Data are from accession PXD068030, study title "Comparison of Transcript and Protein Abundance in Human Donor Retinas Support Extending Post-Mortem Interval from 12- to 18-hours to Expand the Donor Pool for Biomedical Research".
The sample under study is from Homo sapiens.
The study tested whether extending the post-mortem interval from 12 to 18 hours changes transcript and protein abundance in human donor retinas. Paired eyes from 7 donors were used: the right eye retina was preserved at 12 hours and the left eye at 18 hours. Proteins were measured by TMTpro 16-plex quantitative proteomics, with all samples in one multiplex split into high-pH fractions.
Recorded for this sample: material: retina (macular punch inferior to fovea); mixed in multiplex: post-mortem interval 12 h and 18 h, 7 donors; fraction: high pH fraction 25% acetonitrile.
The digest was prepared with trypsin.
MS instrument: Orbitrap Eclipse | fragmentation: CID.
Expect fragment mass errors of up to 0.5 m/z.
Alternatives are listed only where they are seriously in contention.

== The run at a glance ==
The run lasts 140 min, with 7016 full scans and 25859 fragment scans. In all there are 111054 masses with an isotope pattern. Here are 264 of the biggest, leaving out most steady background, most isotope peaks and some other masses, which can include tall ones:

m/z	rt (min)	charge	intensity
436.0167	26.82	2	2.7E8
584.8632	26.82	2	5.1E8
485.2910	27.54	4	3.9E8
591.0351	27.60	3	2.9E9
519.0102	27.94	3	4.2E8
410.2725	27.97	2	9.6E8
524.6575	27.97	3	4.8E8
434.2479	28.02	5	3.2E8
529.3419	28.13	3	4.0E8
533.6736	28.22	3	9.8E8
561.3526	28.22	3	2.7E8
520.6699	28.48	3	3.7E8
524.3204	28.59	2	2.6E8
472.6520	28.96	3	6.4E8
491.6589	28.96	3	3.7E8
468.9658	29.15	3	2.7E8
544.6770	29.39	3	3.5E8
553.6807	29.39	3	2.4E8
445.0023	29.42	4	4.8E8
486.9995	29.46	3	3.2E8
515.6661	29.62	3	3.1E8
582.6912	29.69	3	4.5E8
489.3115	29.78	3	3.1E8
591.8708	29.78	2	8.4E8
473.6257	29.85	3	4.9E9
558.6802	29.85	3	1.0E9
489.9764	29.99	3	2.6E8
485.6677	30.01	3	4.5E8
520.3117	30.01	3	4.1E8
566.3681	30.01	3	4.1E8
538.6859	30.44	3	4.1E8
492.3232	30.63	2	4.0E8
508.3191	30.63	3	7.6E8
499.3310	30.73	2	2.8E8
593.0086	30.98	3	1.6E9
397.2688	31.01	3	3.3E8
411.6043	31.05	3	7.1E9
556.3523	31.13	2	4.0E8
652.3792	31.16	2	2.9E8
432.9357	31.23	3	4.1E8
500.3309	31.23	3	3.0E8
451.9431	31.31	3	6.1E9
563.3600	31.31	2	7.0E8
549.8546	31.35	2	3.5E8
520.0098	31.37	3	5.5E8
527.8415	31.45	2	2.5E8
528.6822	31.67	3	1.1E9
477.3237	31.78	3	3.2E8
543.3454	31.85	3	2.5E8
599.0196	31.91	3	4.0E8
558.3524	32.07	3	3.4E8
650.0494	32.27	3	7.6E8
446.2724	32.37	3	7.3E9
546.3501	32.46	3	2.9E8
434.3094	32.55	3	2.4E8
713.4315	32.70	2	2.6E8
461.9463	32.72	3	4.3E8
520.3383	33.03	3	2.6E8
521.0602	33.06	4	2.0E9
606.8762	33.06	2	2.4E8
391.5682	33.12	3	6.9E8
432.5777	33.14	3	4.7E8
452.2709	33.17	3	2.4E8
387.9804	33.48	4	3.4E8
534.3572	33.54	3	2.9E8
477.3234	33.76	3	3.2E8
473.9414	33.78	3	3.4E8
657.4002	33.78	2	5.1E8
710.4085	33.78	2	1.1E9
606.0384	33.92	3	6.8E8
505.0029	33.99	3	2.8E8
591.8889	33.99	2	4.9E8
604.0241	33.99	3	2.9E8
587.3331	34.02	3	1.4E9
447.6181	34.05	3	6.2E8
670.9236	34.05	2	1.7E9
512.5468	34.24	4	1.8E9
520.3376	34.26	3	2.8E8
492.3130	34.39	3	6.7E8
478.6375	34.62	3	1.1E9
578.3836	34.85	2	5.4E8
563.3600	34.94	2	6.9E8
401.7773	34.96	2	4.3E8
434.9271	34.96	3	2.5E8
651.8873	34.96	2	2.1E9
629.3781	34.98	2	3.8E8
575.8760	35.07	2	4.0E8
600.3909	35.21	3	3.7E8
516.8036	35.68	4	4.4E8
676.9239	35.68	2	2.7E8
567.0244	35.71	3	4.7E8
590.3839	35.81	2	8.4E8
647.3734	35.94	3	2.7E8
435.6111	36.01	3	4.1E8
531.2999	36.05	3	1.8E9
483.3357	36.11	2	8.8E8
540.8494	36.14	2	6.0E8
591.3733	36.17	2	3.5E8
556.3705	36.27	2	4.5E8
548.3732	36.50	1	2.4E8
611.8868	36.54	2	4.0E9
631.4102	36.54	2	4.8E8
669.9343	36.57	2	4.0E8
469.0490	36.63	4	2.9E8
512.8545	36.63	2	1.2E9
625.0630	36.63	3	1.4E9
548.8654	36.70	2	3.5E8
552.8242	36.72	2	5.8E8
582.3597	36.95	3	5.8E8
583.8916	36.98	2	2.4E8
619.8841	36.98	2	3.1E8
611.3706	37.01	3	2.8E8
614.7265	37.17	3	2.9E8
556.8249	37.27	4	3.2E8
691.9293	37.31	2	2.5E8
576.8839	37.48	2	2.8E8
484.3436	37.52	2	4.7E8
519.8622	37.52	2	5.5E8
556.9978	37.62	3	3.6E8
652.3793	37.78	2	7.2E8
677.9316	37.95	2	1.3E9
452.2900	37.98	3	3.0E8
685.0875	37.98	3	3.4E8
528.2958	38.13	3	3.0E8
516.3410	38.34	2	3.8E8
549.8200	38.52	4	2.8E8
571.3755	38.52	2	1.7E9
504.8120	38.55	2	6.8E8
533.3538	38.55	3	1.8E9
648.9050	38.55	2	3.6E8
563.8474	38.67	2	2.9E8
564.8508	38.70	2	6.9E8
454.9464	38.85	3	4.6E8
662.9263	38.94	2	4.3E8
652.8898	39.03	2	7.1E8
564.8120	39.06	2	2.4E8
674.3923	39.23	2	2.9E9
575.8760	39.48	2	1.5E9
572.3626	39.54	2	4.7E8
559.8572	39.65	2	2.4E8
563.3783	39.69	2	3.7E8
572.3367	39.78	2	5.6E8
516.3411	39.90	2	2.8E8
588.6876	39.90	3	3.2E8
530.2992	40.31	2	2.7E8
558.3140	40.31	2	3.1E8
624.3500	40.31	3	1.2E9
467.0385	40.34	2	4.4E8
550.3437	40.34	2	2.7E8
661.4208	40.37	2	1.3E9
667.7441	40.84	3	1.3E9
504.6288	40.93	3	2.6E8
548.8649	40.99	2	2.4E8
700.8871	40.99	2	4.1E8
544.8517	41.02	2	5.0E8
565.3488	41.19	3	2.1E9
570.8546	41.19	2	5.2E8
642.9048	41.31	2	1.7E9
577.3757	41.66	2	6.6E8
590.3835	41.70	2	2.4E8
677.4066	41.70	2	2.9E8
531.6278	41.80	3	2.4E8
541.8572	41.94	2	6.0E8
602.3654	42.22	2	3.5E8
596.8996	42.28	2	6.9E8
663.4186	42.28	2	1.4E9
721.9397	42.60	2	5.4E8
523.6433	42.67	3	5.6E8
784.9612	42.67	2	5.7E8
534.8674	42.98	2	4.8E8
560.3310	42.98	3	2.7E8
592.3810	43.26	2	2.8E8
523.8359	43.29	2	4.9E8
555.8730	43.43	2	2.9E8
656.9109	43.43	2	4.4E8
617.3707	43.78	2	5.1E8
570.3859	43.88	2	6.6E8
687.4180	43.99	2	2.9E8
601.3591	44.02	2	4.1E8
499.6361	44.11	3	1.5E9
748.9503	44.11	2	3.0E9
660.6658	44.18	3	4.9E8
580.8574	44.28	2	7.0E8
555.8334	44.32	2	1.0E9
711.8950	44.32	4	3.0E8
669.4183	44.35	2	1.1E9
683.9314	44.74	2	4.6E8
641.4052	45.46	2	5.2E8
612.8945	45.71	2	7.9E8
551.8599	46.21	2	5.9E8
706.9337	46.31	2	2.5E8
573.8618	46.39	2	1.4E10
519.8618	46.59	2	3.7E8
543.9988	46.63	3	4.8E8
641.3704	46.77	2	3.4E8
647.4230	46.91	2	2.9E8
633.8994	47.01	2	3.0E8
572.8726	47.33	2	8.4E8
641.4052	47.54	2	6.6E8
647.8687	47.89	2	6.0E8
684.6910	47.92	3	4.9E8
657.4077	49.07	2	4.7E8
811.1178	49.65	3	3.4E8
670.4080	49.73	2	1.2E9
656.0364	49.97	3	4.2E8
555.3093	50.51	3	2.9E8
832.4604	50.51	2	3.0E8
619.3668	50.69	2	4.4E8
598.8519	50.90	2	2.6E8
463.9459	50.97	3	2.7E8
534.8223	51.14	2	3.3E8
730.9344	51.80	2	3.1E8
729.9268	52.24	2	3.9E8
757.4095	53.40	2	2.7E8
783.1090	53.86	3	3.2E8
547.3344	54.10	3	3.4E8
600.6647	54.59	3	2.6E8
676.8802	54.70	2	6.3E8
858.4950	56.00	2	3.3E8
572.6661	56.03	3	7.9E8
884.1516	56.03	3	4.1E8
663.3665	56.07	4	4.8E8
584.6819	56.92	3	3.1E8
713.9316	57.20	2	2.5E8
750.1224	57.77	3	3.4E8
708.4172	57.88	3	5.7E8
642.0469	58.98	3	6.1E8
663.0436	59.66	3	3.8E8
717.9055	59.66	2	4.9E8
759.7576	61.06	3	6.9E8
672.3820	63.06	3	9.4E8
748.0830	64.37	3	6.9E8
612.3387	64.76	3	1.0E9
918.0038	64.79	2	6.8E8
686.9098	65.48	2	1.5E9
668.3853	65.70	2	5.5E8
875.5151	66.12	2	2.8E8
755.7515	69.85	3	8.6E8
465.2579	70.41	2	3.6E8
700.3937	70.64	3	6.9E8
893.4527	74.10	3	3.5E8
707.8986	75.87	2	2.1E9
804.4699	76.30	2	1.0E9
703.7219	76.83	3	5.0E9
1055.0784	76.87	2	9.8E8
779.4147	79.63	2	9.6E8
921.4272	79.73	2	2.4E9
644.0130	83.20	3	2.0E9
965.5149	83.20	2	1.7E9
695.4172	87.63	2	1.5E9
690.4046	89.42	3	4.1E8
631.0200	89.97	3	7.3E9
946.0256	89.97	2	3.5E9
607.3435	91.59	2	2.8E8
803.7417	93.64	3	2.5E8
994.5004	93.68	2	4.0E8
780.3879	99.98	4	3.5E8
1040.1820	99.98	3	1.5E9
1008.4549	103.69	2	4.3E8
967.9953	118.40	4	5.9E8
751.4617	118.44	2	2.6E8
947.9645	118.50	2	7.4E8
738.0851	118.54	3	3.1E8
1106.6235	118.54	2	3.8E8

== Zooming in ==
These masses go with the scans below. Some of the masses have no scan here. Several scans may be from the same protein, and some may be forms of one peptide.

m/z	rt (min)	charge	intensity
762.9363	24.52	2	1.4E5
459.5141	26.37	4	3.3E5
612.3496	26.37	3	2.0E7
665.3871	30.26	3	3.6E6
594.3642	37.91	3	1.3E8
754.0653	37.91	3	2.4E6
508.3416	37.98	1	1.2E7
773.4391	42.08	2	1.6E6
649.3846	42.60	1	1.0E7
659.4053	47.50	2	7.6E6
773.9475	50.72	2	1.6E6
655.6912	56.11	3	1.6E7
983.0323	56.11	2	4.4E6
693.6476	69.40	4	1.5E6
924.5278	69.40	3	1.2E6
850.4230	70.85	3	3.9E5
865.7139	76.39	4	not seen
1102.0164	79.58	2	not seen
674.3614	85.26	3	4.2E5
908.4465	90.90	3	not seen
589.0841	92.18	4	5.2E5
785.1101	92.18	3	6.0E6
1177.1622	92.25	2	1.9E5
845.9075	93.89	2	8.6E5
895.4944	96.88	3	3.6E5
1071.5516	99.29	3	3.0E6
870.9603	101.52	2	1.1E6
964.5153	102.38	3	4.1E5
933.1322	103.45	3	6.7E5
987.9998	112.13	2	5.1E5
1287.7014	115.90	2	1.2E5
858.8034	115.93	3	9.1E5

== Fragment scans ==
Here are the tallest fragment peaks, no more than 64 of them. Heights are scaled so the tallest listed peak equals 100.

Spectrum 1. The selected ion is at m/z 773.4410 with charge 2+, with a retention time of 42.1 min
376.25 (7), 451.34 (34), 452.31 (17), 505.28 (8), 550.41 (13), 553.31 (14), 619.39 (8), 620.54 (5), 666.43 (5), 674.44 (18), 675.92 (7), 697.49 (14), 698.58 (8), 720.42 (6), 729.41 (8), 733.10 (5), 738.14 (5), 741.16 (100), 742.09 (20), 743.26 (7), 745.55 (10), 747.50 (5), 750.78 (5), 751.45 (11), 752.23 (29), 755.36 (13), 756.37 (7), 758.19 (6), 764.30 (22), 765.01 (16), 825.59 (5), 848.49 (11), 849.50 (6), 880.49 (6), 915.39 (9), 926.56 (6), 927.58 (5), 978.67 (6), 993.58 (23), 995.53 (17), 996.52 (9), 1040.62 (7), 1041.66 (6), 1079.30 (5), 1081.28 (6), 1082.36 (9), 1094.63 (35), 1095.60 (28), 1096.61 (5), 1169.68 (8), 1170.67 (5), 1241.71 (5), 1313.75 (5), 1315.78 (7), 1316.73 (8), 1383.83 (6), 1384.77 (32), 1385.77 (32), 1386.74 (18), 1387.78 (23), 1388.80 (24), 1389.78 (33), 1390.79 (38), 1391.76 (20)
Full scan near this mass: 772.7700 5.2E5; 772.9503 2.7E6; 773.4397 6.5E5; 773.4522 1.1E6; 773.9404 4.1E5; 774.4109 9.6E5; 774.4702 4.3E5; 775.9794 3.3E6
Interpreted peaks: 376.25: b1, 451.34: y1, 505.28: b2, 550.41: y2, 697.49: y3, 698.58: y3 iso1, 764.30: prec-H2O 2+, 825.59: y4, 926.56: y5, 978.67: b6-H2O
Suggested sequence: (+304.21)-AEN(+0.98)TQFVK(+304.21), probability 60%; else (+304.21)-AENTQ(+0.98)FVK(+304.21), probability 30%
The doubt is over which residue is modified.

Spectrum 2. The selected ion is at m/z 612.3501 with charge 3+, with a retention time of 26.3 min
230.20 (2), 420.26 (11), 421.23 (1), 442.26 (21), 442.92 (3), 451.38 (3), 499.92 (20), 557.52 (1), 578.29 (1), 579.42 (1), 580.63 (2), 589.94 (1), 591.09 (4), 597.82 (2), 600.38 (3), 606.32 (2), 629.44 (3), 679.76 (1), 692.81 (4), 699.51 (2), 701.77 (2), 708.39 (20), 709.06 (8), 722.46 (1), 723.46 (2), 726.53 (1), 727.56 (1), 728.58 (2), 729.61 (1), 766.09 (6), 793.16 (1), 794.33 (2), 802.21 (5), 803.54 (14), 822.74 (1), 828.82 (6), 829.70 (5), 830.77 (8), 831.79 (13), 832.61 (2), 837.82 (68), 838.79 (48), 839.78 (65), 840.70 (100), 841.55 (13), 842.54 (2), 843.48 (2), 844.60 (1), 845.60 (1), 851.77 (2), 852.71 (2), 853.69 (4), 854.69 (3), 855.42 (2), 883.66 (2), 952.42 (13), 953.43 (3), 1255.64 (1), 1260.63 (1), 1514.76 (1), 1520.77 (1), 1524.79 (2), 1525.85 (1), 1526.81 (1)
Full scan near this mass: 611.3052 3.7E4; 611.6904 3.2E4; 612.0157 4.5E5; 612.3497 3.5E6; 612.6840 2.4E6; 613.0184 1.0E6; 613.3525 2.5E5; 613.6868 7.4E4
Interpreted peaks: 420.26: b1, 421.23: b1 iso1, 442.26: y2 2+, 451.38: y1, 499.92: y3 2+, 606.32: prec-H2O 3+, 629.44: y6 2+, 692.81: b8 2+, 708.39: y8 2+, 952.42: b7, 953.43: b7 iso1
Suggested sequence: (+304.21)-DGTGSDDK(+304.21)K(+304.21), probability 99%

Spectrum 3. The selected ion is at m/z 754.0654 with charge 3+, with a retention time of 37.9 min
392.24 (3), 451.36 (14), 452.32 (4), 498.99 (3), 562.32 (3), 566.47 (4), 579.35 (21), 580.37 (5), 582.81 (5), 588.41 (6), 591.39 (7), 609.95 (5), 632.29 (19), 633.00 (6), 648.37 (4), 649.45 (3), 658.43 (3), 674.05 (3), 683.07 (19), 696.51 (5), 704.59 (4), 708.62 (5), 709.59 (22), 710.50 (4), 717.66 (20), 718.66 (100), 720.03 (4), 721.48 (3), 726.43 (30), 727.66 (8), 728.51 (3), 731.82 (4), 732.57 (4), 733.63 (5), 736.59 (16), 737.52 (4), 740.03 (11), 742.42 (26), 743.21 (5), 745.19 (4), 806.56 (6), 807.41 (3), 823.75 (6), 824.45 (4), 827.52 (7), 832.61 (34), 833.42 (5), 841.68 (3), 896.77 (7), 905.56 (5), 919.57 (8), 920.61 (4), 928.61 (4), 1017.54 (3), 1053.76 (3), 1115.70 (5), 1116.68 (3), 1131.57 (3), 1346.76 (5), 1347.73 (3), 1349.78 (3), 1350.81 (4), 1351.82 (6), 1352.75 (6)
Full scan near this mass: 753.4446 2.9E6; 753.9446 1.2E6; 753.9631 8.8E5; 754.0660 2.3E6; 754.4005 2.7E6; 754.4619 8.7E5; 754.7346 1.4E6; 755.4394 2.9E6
Interpreted peaks: 451.36: y1, 452.32: y1 iso1, 579.35: y2, 580.37: y2 iso1, 609.95: b10 2+, 648.37: b4, 717.66: b12 2+, 721.48: a5, 726.43: y3, 806.56: b6, 807.41: b6 iso1, 827.52: y4, 832.61: b14-H2O 2+, 928.61: y5, 1017.54: b8, 1131.57: b9
Suggested sequence: (+304.21)-AGTNTGPNNSNTTFQK(+304.21), probability 99%

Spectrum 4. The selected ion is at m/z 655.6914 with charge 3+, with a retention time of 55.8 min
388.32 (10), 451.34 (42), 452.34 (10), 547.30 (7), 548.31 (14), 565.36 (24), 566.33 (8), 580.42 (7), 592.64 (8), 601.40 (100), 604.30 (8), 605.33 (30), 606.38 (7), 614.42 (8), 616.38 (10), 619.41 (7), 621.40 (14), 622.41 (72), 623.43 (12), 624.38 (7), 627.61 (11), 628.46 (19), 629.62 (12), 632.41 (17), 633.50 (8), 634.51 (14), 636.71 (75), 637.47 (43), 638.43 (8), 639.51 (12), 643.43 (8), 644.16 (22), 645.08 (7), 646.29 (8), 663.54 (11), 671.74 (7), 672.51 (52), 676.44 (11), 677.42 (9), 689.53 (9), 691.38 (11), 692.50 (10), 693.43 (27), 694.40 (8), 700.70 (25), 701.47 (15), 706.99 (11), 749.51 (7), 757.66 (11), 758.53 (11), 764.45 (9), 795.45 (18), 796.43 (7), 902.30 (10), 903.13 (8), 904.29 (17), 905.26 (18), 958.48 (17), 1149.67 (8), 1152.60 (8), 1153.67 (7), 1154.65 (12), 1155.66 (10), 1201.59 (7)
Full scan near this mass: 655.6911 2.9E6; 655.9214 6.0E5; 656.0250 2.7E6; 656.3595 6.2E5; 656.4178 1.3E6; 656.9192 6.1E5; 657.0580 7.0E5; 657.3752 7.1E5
Interpreted peaks: 451.34: y1, 452.34: y1 iso1, 547.30: y2-H2O, 548.31: y2-NH3, 565.36: y2, 566.33: y2 iso1, 601.40: b7 2+, 605.33: y3-NH3, 606.38: y3-NH3 iso1, 614.42: b3-H2O, 622.41: y3, 623.43: y3 iso1, 632.41: b3, 633.50: b3 iso1, 636.71: b8 2+, 663.54: b9-H2O 2+, 672.51: b9 2+, 676.44: y4-NH3, 693.43: y4, 694.40: y4 iso1, 764.45: y5, 795.45: b4, 796.43: b4 iso1, 958.48: b5, 1152.60: y8-H2O, 1153.67: y8-H2O iso1, 1201.59: b7
Suggested sequence: (+304.21)-IN(+0.98)VYYNEAAGNK(+304.21), probability 95%

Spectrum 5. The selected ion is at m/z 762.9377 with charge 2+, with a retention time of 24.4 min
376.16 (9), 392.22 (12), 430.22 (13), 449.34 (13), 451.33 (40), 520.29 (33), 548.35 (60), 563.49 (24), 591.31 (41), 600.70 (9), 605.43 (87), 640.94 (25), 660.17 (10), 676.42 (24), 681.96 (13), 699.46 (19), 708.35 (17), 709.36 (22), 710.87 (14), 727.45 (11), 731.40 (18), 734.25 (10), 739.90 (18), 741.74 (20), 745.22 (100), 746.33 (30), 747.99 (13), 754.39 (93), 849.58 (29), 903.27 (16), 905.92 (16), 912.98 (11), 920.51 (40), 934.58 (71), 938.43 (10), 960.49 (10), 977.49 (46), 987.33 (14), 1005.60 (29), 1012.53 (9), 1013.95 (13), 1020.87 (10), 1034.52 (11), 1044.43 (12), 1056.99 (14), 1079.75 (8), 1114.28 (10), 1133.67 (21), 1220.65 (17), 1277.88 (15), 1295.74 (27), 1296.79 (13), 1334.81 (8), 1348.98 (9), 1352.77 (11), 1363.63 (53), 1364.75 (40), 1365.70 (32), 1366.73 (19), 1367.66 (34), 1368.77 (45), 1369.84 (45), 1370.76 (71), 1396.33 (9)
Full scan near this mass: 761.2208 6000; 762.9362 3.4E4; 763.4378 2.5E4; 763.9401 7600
Interpreted peaks: 392.22: b1, 449.34: b2, 451.33: y1, 520.29: b3, 548.35: y2, 591.31: b4, 605.43: y3, 676.42: y4, 754.39: prec-H2O 2+, 849.58: b7, 920.51: b8, 934.58: y7, 960.49: b9-NH3, 977.49: b9, 1005.60: y8, 1133.67: y10
Suggested sequence: (+304.21)-SGAAGNSAGPK(+304.21), probability 99%

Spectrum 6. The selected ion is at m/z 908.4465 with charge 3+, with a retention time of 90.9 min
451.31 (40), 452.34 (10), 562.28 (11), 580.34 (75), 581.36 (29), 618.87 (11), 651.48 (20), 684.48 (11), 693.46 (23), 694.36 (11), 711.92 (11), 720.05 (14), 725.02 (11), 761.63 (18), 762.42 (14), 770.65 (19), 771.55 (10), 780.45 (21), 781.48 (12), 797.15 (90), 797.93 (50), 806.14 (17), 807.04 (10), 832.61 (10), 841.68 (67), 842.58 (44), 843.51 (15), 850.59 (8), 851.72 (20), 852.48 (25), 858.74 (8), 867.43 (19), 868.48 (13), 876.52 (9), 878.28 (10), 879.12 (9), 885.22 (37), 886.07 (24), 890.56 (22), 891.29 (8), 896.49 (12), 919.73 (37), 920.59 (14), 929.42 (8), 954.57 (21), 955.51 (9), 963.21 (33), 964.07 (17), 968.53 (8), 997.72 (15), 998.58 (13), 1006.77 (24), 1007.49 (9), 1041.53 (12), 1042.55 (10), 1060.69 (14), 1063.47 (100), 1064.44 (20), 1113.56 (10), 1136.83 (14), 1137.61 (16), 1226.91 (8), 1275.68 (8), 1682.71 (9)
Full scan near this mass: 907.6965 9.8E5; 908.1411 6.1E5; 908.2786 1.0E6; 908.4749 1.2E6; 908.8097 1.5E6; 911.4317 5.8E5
Interpreted peaks: 711.92: y13 2+, 832.61: y15 2+, 919.73: y9, 920.59: y9 iso1, 929.42: b5, 1060.69: b15 2+ or b6, 1275.68: y12
Suggested sequence: (+304.21)-AFEYNMQIFNELDQ(+0.98)AGSTLAR, probability 25%; else anything else, probability 75%

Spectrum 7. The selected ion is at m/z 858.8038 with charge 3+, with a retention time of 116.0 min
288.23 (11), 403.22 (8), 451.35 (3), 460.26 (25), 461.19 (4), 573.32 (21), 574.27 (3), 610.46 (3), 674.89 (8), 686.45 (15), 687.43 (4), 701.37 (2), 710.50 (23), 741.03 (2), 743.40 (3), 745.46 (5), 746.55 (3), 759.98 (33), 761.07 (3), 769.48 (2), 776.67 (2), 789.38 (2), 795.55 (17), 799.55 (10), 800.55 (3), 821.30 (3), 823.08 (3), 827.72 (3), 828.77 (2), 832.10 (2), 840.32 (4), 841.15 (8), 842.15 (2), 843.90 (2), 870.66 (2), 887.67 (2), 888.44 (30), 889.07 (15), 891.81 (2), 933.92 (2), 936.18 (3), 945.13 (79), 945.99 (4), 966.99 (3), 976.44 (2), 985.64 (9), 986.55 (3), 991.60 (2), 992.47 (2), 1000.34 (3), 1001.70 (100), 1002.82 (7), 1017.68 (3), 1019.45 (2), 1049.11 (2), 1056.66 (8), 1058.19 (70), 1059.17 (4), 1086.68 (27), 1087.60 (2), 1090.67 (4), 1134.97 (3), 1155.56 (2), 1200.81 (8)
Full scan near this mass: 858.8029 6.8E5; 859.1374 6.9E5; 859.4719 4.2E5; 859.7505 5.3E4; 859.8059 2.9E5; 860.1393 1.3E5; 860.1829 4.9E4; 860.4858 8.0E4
Interpreted peaks: 288.23: y2, 403.22: y3, 460.26: y4, 461.19: y4 iso1, 573.32: y5, 574.27: y5 iso1, 686.45: y6, 687.43: y6 iso1, 710.50: b11 2+, 759.98: b12 2+, 795.55: b13 2+, 799.55: y7, 800.55: y7 iso1, 870.66: y8, 888.44: b15 2+, 945.13: b16 2+, 985.64: y9, 986.55: y9 iso1, 991.60: b7, 1001.70: b17 2+, 1049.11: b18-H2O 2+, 1056.66: y10, 1058.19: b18 2+, 1090.67: b8, 1200.81: b21 2+
Suggested sequence: (+304.21)-VLNTGSDVEEAVADALLLGDIR, probability 90%

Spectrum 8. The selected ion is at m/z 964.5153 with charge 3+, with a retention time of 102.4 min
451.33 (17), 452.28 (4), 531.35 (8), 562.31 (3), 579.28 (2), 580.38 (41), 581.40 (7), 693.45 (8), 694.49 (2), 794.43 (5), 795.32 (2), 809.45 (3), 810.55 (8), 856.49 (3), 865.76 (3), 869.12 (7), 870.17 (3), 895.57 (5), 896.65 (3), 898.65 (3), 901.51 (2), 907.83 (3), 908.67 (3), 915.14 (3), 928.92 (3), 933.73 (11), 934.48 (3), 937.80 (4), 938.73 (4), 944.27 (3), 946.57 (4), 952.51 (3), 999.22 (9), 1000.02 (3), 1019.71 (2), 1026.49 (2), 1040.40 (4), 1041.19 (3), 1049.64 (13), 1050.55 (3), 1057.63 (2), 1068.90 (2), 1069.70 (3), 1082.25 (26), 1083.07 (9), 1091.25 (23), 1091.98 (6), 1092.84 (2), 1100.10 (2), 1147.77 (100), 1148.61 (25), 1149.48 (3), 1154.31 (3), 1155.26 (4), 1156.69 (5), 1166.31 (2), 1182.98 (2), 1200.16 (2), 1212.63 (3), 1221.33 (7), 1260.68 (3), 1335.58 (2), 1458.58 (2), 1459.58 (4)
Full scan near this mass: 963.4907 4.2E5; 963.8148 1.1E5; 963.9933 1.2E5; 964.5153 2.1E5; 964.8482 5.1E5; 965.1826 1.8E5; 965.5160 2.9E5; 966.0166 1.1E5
Interpreted peaks: 451.33: y1, 452.28: y1 iso1, 531.35: b2, 562.31: y2-H2O, 580.38: y2, 581.40: y2 iso1, 693.45: y3, 694.49: y3 iso1, 794.43: y4, 795.32: y4 iso1, 895.57: y5, 896.65: y5 iso1, 933.73: b13 2+, 999.22: b14 2+, 1049.64: b15 2+, 1091.25: b16-H2O 2+, 1100.10: b16 2+, 1147.77: b17-H2O 2+ or b7, 1156.69: b17 2+, 1260.68: b8
Suggested sequence: (+304.21)-LIPEM(+15.99)DQIFTEVEMTTLEK(+304.21), probability 99%

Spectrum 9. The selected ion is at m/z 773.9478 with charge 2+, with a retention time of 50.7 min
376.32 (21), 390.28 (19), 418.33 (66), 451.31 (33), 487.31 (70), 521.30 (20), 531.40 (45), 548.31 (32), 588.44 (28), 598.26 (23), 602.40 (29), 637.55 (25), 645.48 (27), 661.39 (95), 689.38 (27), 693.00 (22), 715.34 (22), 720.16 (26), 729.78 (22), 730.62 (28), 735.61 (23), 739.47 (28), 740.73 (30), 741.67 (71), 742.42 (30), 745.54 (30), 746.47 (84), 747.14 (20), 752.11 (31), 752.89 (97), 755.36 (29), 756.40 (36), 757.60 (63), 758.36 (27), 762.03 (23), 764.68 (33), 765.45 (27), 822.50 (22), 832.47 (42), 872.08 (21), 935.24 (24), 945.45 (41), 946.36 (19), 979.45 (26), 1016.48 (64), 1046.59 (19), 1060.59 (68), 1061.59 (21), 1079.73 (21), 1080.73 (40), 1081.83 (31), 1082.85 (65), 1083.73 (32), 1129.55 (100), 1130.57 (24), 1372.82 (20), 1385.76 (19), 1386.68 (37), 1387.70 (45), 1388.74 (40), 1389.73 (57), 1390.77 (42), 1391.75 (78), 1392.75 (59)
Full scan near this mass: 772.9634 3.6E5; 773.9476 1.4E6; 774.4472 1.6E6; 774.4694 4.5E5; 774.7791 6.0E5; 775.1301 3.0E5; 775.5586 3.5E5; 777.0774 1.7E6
Interpreted peaks: 390.28: a1, 418.33: b1, 487.31: y4, 531.40: b2, 602.40: b3 or y5, 689.38: b4, 742.42: b5-H2O, 764.68: prec-H2O 2+, 945.45: y9, 946.36: y9 iso1, 1016.48: y10, 1060.59: b8, 1061.59: b8 iso1, 1129.55: y11, 1130.57: y11 iso1, 1372.82: b11
Suggested sequence: (+304.21)-LLASAGQDNVVR, probability 99%

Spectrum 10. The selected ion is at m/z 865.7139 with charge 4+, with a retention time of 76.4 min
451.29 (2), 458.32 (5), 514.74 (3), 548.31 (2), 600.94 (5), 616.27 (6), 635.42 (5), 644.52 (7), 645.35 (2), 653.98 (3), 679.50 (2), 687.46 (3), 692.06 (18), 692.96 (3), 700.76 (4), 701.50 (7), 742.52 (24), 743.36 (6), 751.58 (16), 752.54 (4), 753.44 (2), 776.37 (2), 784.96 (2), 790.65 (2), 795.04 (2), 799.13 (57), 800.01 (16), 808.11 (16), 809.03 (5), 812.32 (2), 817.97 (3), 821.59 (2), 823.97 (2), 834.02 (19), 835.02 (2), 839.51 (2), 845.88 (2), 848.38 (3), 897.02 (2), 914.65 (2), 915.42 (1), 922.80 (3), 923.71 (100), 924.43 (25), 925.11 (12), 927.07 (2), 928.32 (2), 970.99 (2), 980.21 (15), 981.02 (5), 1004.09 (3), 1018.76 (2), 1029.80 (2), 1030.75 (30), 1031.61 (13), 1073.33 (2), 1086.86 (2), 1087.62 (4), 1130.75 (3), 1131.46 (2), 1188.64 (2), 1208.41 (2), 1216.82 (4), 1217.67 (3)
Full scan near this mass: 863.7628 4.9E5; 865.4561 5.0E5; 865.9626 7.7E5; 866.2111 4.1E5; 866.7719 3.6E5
Interpreted peaks: 451.29: y1, 458.32: b6 2+, 514.74: b7 2+, 600.94: b9 2+, 644.52: b10 2+, 687.46: b4, 692.06: b11-H2O 2+, 742.52: b12-H2O 2+, 751.58: b12 2+, 799.13: b13-H2O 2+, 808.11: b13 2+, 923.71: y10 2+, 925.11: y19 3+, 980.21: y11 2+, 1030.75: y12 2+, 1130.75: y14 2+, 1216.82: y16 2+
Suggested sequence: (+304.21)-HSTGIDIGDSLTIPDEFTEDEK(+304.21)K(+304.21), probability 99%

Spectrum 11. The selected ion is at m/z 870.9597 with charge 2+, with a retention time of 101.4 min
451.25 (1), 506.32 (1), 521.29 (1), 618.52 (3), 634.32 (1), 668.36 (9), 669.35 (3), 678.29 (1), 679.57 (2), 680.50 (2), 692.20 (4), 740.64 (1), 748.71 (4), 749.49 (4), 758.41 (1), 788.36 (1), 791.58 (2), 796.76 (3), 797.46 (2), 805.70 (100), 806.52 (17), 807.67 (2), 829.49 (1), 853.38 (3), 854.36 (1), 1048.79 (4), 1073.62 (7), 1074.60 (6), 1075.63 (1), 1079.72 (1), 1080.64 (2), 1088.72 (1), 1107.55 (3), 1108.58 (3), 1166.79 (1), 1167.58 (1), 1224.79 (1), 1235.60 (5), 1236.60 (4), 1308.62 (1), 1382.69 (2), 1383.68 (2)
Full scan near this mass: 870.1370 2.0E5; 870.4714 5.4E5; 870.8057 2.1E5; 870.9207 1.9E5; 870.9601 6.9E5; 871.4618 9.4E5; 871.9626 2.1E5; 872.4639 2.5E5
Interpreted peaks: 506.32: y4, 634.32: y5, 668.36: b3, 669.35: b3 iso1, 1073.62: y9, 1107.55: b7, 1108.58: b7 iso1, 1235.60: b8, 1236.60: b8 iso1, 1382.69: b9, 1383.68: b9 iso1
Suggested sequence: (+304.21)-ESFPNDLQFNIL, probability 90%

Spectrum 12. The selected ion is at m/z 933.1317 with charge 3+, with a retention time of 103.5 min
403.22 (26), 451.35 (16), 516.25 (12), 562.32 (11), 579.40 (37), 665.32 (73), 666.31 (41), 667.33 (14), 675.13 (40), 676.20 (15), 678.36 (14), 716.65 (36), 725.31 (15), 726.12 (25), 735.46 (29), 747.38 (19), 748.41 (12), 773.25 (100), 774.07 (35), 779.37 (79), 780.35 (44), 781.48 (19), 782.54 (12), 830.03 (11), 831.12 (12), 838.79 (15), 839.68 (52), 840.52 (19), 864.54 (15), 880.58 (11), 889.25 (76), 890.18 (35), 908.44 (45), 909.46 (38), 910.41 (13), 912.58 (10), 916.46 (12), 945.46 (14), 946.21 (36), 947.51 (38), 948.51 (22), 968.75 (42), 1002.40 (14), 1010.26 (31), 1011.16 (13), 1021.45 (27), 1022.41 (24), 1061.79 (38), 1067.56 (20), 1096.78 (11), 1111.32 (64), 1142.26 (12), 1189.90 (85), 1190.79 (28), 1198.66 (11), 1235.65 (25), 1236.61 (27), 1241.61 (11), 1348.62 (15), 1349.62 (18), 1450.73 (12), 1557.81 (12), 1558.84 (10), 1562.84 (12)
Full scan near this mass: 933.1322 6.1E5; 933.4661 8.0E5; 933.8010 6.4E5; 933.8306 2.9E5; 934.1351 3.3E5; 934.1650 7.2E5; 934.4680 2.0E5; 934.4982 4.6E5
Interpreted peaks: 665.32: y5, 666.31: y5 iso1, 675.13: y11 2+, 716.65: b10-H2O 2+ or y12-H2O 2+, 725.31: y12 2+ or b10 2+, 747.38: b4, 748.41: b4 iso1, 779.37: y6, 780.35: y6 iso1, 839.68: b12 2+, 889.25: b13 2+, 908.44: y7, 945.46: b14 2+, 947.51: b6, 948.51: b6 iso1, 1010.26: b15 2+, 1021.45: y8, 1061.79: y18 2+, 1235.65: b8 or y10, 1348.62: y11 or b9, 1562.84: y13 or b11
Suggested sequence: (+304.21)-ENQASIC(+57.02)QLTLDVLENPDFMR, probability 99%

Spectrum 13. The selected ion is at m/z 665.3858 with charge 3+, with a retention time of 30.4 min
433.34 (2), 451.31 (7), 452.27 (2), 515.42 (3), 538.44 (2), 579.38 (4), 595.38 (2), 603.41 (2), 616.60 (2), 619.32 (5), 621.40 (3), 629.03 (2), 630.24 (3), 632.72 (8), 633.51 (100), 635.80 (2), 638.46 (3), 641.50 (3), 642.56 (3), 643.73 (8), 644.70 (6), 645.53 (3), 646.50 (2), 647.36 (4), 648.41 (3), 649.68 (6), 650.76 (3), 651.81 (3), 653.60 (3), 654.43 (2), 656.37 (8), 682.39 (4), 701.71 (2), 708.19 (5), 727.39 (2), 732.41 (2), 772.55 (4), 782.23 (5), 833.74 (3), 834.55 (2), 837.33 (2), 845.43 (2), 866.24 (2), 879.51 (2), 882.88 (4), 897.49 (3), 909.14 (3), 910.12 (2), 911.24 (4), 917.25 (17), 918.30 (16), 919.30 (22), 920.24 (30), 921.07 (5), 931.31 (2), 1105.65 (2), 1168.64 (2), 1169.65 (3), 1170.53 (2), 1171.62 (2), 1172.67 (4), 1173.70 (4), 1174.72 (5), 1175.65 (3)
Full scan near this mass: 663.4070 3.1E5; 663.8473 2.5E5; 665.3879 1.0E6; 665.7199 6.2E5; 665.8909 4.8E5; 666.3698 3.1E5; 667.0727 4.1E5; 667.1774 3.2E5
Interpreted peaks: 451.31: y1, 452.27: y1 iso1, 579.38: b4 2+, 643.73: b5 2+, 772.55: b7 2+
Suggested sequence: (+304.21)-K(+304.21)YEQEQEK(+304.21), probability 90%

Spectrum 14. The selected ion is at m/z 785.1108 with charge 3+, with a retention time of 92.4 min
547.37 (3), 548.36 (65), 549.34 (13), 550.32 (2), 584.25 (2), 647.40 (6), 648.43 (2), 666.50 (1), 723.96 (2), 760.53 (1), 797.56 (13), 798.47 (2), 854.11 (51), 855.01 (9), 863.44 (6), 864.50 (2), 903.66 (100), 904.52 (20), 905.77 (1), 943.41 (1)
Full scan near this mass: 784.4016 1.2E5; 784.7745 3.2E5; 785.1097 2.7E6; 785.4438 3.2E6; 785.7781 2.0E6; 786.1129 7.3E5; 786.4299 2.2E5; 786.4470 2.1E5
Interpreted peaks: 548.36: y2, 549.34: y2 iso1, 647.40: y3, 648.43: y3 iso1, 797.56: b12 2+, 854.11: b13 2+, 863.44: b6, 864.50: b6 iso1, 903.66: b14 2+
Suggested sequence: (+304.21)-SVASDVPEELDFLVPK(+304.21), probability 90%

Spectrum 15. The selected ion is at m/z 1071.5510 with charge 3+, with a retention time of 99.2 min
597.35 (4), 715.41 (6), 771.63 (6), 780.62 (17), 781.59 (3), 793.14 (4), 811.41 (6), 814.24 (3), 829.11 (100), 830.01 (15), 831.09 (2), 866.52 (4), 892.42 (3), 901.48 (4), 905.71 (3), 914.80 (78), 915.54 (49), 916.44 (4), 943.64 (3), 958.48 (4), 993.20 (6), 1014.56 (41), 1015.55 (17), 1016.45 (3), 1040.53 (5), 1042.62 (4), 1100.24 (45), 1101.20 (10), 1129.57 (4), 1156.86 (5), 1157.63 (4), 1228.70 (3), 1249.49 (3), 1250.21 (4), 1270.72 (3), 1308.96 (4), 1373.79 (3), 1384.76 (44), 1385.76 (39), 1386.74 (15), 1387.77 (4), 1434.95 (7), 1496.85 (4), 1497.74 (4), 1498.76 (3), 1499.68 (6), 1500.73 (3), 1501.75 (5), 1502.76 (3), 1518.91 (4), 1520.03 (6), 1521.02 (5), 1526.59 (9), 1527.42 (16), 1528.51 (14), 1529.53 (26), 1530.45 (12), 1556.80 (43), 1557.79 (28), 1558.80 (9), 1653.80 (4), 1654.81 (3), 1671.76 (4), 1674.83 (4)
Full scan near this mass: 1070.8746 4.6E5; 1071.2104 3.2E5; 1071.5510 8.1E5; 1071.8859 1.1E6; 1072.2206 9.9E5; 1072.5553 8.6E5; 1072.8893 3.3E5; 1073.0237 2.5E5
Interpreted peaks: 597.35: b2, 715.41: y6, 811.41: b4, 829.11: b11 2+, 901.48: y8, 914.80: y17 2+ or b13 2+, 943.64: b14 2+, 958.48: b5, 993.20: b15 2+, 1014.56: y9, 1015.55: y9 iso1, 1042.62: b16 2+, 1100.24: b17 2+, 1129.57: y10, 1228.70: y11, 1270.72: b8, 1384.76: y13, 1434.95: b23 2+, 1499.68: y14, 1500.73: y14 iso1, 1556.80: y15, 1557.79: y15 iso1, 1653.80: y16-H2O, 1671.76: y16
Suggested sequence: (+304.21)-YETLFQALDRN(+0.98)GDGVVDIGELQEGLR, probability 95%

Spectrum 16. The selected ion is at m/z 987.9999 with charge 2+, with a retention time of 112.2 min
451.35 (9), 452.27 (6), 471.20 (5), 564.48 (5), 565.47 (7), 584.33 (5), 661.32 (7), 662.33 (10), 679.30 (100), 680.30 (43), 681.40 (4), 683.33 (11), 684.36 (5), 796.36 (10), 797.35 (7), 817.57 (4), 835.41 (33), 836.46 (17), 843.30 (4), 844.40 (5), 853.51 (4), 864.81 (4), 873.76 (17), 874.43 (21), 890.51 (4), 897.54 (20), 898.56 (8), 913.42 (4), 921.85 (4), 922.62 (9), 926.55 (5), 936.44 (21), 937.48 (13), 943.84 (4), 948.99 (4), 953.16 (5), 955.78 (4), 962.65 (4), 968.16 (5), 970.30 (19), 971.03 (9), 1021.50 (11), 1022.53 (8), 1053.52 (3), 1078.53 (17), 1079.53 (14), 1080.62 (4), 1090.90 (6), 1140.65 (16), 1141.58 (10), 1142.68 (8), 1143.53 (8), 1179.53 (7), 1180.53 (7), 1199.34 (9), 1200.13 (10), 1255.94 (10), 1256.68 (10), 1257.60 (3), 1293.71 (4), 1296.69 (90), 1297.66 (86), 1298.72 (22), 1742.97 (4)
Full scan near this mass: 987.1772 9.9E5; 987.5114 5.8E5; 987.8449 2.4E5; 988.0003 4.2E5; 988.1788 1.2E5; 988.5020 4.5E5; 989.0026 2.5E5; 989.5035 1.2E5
Interpreted peaks: none made
Suggested sequence: no confident match

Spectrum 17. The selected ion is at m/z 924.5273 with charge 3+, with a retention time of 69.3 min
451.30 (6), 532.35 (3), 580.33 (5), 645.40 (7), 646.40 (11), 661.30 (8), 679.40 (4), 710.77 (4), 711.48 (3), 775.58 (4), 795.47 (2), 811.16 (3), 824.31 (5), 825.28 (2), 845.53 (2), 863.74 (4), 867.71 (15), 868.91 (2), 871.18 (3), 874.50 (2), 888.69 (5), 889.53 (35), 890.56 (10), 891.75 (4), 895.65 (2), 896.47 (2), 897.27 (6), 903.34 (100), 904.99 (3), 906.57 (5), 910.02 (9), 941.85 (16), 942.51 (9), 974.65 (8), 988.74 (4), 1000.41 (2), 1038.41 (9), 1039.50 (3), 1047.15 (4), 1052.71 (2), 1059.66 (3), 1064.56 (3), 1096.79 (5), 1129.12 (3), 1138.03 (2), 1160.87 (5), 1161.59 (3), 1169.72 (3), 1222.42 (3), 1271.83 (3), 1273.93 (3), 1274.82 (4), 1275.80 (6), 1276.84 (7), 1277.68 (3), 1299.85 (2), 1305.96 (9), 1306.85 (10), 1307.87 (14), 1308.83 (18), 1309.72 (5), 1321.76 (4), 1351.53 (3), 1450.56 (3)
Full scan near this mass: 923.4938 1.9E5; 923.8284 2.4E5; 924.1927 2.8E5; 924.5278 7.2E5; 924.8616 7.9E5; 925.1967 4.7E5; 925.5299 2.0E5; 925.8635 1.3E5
Interpreted peaks: 451.30: y1, 580.33: y2, 661.30: y3-H2O or y6 2+, 679.40: y3, 811.16: y9 2+, 824.31: b4, 825.28: b4 iso1, 867.71: y10 2+, 889.53: y5, 890.56: y5 iso1, 941.85: b11 2+, 974.65: y12 2+, 1038.41: b6, 1039.50: b6 iso1, 1047.15: b13 2+, 1169.72: y15 2+, 1222.42: b8, 1321.76: y6, 1351.53: b9, 1450.56: b10
Suggested sequence: (+304.21)-EM(+15.99)QDVDLAEVK(+304.21)PLVEK(+304.21), probability 99%

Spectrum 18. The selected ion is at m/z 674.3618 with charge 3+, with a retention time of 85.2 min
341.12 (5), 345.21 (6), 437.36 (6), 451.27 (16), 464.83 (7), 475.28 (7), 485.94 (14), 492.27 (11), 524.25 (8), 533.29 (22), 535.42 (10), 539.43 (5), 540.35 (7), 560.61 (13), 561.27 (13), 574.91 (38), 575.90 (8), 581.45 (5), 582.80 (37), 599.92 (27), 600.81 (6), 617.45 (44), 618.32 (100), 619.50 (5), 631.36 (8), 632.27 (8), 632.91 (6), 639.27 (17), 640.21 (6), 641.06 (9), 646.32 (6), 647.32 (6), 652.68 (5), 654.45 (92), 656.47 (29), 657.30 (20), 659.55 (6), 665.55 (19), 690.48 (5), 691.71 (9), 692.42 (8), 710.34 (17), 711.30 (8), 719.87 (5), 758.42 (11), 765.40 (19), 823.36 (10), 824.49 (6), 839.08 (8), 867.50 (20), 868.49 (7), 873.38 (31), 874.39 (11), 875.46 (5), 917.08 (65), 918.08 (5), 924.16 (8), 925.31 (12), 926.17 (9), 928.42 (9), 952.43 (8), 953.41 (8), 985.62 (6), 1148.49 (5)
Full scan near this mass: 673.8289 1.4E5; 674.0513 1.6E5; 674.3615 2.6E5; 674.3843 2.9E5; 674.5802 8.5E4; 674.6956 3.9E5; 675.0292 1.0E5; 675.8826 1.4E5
Interpreted peaks: 345.21: y3, 475.28: y4-NH3, 492.27: y4, 533.29: b2, 535.42: b7 2+, 574.91: y10 2+, 599.92: b8 2+, 639.27: y5, 640.21: y5 iso1, 647.32: b9-H2O 2+, 656.47: b9 2+, 691.71: b10 2+, 710.34: y6, 711.30: y6 iso1, 758.42: b4, 765.40: b11 2+, 823.36: y7, 824.49: y7 iso1, 839.08: b12 2+, 867.50: b13 2+, 873.38: b5, 874.39: b5 iso1, 924.16: b14 2+, 952.43: y8, 1148.49: y10
Suggested sequence: (+304.21)-DLPQDPVELAM(+15.99)FGLR, probability 99%

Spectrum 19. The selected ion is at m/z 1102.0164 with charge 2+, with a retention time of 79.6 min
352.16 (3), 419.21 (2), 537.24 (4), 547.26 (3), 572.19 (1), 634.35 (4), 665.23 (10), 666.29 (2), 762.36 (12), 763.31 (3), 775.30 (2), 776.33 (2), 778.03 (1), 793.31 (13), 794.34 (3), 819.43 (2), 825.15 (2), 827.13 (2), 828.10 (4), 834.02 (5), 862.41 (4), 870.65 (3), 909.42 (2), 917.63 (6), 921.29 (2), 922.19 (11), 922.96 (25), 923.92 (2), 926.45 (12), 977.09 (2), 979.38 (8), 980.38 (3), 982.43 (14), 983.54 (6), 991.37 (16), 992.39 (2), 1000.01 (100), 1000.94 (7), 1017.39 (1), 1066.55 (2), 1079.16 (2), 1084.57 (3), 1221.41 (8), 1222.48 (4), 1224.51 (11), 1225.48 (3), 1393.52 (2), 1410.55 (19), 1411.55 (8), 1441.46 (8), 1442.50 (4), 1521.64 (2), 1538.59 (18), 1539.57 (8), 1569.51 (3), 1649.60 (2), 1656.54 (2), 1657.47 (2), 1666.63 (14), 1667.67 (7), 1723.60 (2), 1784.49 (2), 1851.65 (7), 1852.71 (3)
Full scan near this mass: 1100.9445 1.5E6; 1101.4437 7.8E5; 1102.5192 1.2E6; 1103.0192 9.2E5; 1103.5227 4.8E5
Interpreted peaks: 352.16: y2, 419.21: b1, 537.24: y4, 547.26: b2, 634.35: b3, 665.23: y5, 666.29: y5 iso1, 762.36: b4, 763.31: b4 iso1, 775.30: y6-H2O, 793.31: y6, 794.34: y6 iso1, 819.43: b5, 979.38: y7, 980.38: y7 iso1, 982.43: b6, 983.54: b6 iso1, 1000.01: b14 2+, 1221.41: y9, 1222.48: y9 iso1, 1224.51: b8, 1225.48: b8 iso1, 1393.52: b9-NH3, 1410.55: b9, 1411.55: b9 iso1, 1441.46: y11, 1442.50: y11 iso1, 1521.64: b10-NH3, 1538.59: b10, 1539.57: b10 iso1, 1569.51: y12, 1656.54: y13, 1657.47: y13 iso1, 1666.63: b11, 1667.67: b11 iso1, 1723.60: b12, 1851.65: b13, 1852.71: b13 iso1
Suggested sequence: (+304.21)-NQSQGYNQWQQGQFW, probability 99%

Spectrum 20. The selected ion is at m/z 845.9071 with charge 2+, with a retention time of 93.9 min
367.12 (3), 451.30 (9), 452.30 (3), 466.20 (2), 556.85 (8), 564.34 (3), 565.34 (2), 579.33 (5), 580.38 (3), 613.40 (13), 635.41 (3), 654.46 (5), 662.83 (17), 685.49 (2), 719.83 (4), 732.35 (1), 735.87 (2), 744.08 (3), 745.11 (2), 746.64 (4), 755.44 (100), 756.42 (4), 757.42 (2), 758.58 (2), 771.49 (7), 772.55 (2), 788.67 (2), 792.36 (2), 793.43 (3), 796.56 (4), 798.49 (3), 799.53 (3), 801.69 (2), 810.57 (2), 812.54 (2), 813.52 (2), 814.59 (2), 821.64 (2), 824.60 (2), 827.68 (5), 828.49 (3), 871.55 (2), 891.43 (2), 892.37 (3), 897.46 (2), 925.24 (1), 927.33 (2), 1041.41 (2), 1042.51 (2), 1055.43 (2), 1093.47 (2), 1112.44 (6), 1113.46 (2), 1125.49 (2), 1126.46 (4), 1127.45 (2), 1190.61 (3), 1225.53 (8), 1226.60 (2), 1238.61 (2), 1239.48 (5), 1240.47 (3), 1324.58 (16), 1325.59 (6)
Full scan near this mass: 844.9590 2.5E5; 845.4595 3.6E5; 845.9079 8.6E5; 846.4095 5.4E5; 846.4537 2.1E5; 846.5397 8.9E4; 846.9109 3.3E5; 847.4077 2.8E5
Interpreted peaks: 367.12: y3, 466.20: y4, 579.33: y5, 927.33: b5, 1041.41: b6, 1112.44: b7, 1113.46: b7 iso1, 1225.53: b8, 1226.60: b8 iso1, 1324.58: b9, 1325.59: b9 iso1
Suggested sequence: (+304.21)-NDDFMNALVNAY, probability 90%

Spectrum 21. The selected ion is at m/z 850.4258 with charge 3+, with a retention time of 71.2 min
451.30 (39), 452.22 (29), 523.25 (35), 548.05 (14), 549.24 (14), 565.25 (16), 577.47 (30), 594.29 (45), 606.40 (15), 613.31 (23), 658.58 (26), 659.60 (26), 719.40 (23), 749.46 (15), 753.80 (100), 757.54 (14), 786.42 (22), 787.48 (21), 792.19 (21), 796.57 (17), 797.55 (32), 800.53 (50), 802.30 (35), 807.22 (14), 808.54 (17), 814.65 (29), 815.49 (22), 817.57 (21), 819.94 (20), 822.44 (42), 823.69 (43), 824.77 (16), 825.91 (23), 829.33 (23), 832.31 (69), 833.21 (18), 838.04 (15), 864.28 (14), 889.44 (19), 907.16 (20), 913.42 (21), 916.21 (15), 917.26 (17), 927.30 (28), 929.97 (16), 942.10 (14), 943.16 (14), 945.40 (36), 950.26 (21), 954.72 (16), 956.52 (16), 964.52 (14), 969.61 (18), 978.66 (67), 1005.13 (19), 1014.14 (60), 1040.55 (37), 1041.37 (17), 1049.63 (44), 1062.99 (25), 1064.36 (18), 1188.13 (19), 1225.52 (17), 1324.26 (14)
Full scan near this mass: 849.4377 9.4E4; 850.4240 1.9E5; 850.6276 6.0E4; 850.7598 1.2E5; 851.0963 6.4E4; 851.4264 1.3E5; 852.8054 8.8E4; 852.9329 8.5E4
Interpreted peaks: 452.22: y3, 523.25: y4, 594.29: y5, 613.31: b10 2+, 757.54: b4, 786.42: a5, 800.53: b13 2+, 822.44: y7, 969.61: b16-H2O 2+, 978.66: b16 2+, 1005.13: b17-H2O 2+, 1014.14: b17 2+, 1040.55: b7, 1041.37: b7 iso1, 1049.63: b18 2+, 1064.36: y9, 1188.13: b20 2+
Suggested sequence: (+304.21)-TYSTGLLGGAMENQDIAANYR, probability 99%

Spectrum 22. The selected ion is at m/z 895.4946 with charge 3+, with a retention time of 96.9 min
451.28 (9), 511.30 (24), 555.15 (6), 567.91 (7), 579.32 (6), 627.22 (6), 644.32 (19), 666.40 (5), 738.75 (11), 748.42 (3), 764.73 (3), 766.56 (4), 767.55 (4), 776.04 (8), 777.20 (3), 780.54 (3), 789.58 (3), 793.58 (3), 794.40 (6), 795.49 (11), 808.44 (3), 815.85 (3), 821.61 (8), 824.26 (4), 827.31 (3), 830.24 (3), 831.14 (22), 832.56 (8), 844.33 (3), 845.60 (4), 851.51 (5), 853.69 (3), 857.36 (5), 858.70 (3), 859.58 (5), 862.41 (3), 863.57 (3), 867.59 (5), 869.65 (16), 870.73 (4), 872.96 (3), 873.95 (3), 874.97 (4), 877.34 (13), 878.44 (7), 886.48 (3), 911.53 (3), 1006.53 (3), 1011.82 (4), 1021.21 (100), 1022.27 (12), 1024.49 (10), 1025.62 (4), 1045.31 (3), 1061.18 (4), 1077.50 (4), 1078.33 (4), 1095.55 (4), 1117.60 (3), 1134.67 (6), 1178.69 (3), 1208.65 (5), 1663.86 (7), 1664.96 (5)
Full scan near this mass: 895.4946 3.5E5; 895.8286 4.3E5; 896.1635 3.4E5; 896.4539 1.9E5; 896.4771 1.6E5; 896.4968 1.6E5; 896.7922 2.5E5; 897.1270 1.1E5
Interpreted peaks: 451.28: y1, 511.30: y6 2+, 567.91: y7 2+, 579.32: y2, 627.22: b6-NH3, 644.32: b6, 666.40: y3, 738.75: y10 2+, 776.04: b15 2+, 795.49: y4 or y11 2+, 831.14: y12 2+, 832.56: b16 2+, 911.53: b9, 1006.53: b10-H2O, 1021.21: y16 2+, 1024.49: b10, 1025.62: b10 iso1, 1095.55: b11, 1208.65: b12, 1663.86: b16, 1664.96: b16 iso1
Suggested sequence: TDLSNIPGLLAIDQVLPEESQK(+304.21), probability 99%

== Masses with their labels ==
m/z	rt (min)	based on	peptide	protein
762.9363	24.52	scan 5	(+304.21)-SGAAGNSAGPK(+304.21)	NDRG1
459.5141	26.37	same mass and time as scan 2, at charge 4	(+304.21)-DGTGSDDK(+304.21)K(+304.21)	MAPT
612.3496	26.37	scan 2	(+304.21)-DGTGSDDK(+304.21)K(+304.21)	MAPT
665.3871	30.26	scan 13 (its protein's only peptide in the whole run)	(+304.21)-K(+304.21)YEQEQEK(+304.21)	MTIF2 (rests on one peptide)
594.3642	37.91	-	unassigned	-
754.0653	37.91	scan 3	(+304.21)-AGTNTGPNNSNTTFQK(+304.21)	BCLAF1
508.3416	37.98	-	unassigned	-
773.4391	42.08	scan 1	(+304.21)-AEN(+0.98)TQFVK(+304.21) (site uncertain)	HMOX2
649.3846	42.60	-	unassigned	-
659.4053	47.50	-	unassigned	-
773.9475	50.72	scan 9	(+304.21)-LLASAGQDNVVR	WDR44
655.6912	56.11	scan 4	(+304.21)-IN(+0.98)VYYNEAAGNK(+304.21)	TUBB2A
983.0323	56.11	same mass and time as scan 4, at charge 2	(+304.21)-IN(+0.98)VYYNEAAGNK(+304.21)	TUBB2A
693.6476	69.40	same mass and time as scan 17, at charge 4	(+304.21)-EM(+15.99)QDVDLAEVK(+304.21)PLVEK(+304.21)	NDRG1
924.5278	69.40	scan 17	(+304.21)-EM(+15.99)QDVDLAEVK(+304.21)PLVEK(+304.21)	NDRG1
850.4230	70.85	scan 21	(+304.21)-TYSTGLLGGAMENQDIAANYR	DCAF1
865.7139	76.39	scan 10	(+304.21)-HSTGIDIGDSLTIPDEFTEDEK(+304.21)K(+304.21)	SLC25A24
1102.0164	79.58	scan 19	(+304.21)-NQSQGYNQWQQGQFW	HNRNPU
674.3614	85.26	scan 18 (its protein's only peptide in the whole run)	(+304.21)-DLPQDPVELAM(+15.99)FGLR	ECSIT (rests on one peptide)
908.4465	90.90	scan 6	(+304.21)-AFEYNMQIFNELDQ(+0.98)AGSTLAR (only a guess)	HMOX2, if the peptide is right
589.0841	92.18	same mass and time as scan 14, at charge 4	(+304.21)-SVASDVPEELDFLVPK(+304.21)	ZNF638
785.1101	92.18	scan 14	(+304.21)-SVASDVPEELDFLVPK(+304.21)	ZNF638
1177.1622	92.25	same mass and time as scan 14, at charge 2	(+304.21)-SVASDVPEELDFLVPK(+304.21)	ZNF638
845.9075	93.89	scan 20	(+304.21)-NDDFMNALVNAY	DCAF1
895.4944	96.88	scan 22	TDLSNIPGLLAIDQVLPEESQK(+304.21)	WDR44
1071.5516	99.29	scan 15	(+304.21)-YETLFQALDRN(+0.98)GDGVVDIGELQEGLR	SLC25A24
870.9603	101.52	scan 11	(+304.21)-ESFPNDLQFNIL	CLASP2
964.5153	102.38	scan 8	(+304.21)-LIPEM(+15.99)DQIFTEVEMTTLEK(+304.21)	HYOU1
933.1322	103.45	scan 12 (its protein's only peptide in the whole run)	(+304.21)-ENQASIC(+57.02)QLTLDVLENPDFMR	ANKLE2 (rests on one peptide)
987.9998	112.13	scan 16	unassigned	-
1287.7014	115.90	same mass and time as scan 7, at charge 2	(+304.21)-VLNTGSDVEEAVADALLLGDIR	a variant or close relative of CLASP2
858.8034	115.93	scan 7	(+304.21)-VLNTGSDVEEAVADALLLGDIR	a variant or close relative of CLASP2

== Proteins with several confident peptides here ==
- Scans 5 and 17: 2 peptides of Protein NDRG1 (NDRG1, Q92597). These scans cover residues 4-19 and 378-388 of its 394 residues.
- Scans 7 and 11: 2 peptides of CLIP-associating protein 2 (CLASP2, O75122) or of its close relatives.
- Scans 9 and 22: 2 peptides of WD repeat-containing protein 44 (WDR44, Q5JSH3). These scans cover residues 102-123 and 525-536 of its 913 residues.
- Scans 10 and 15: 2 peptides of Mitochondrial adenyl nucleotide antiporter SLC25A24 (SLC25A24, Q6NUK1). These scans cover residues 24-49 and 168-190 of its 477 residues.
- Scans 20 and 21: 2 peptides of DDB1- and CUL4-associated factor 1 (DCAF1, Q9Y4B6). These scans cover residues 81-92 and 145-165 of its 1507 residues.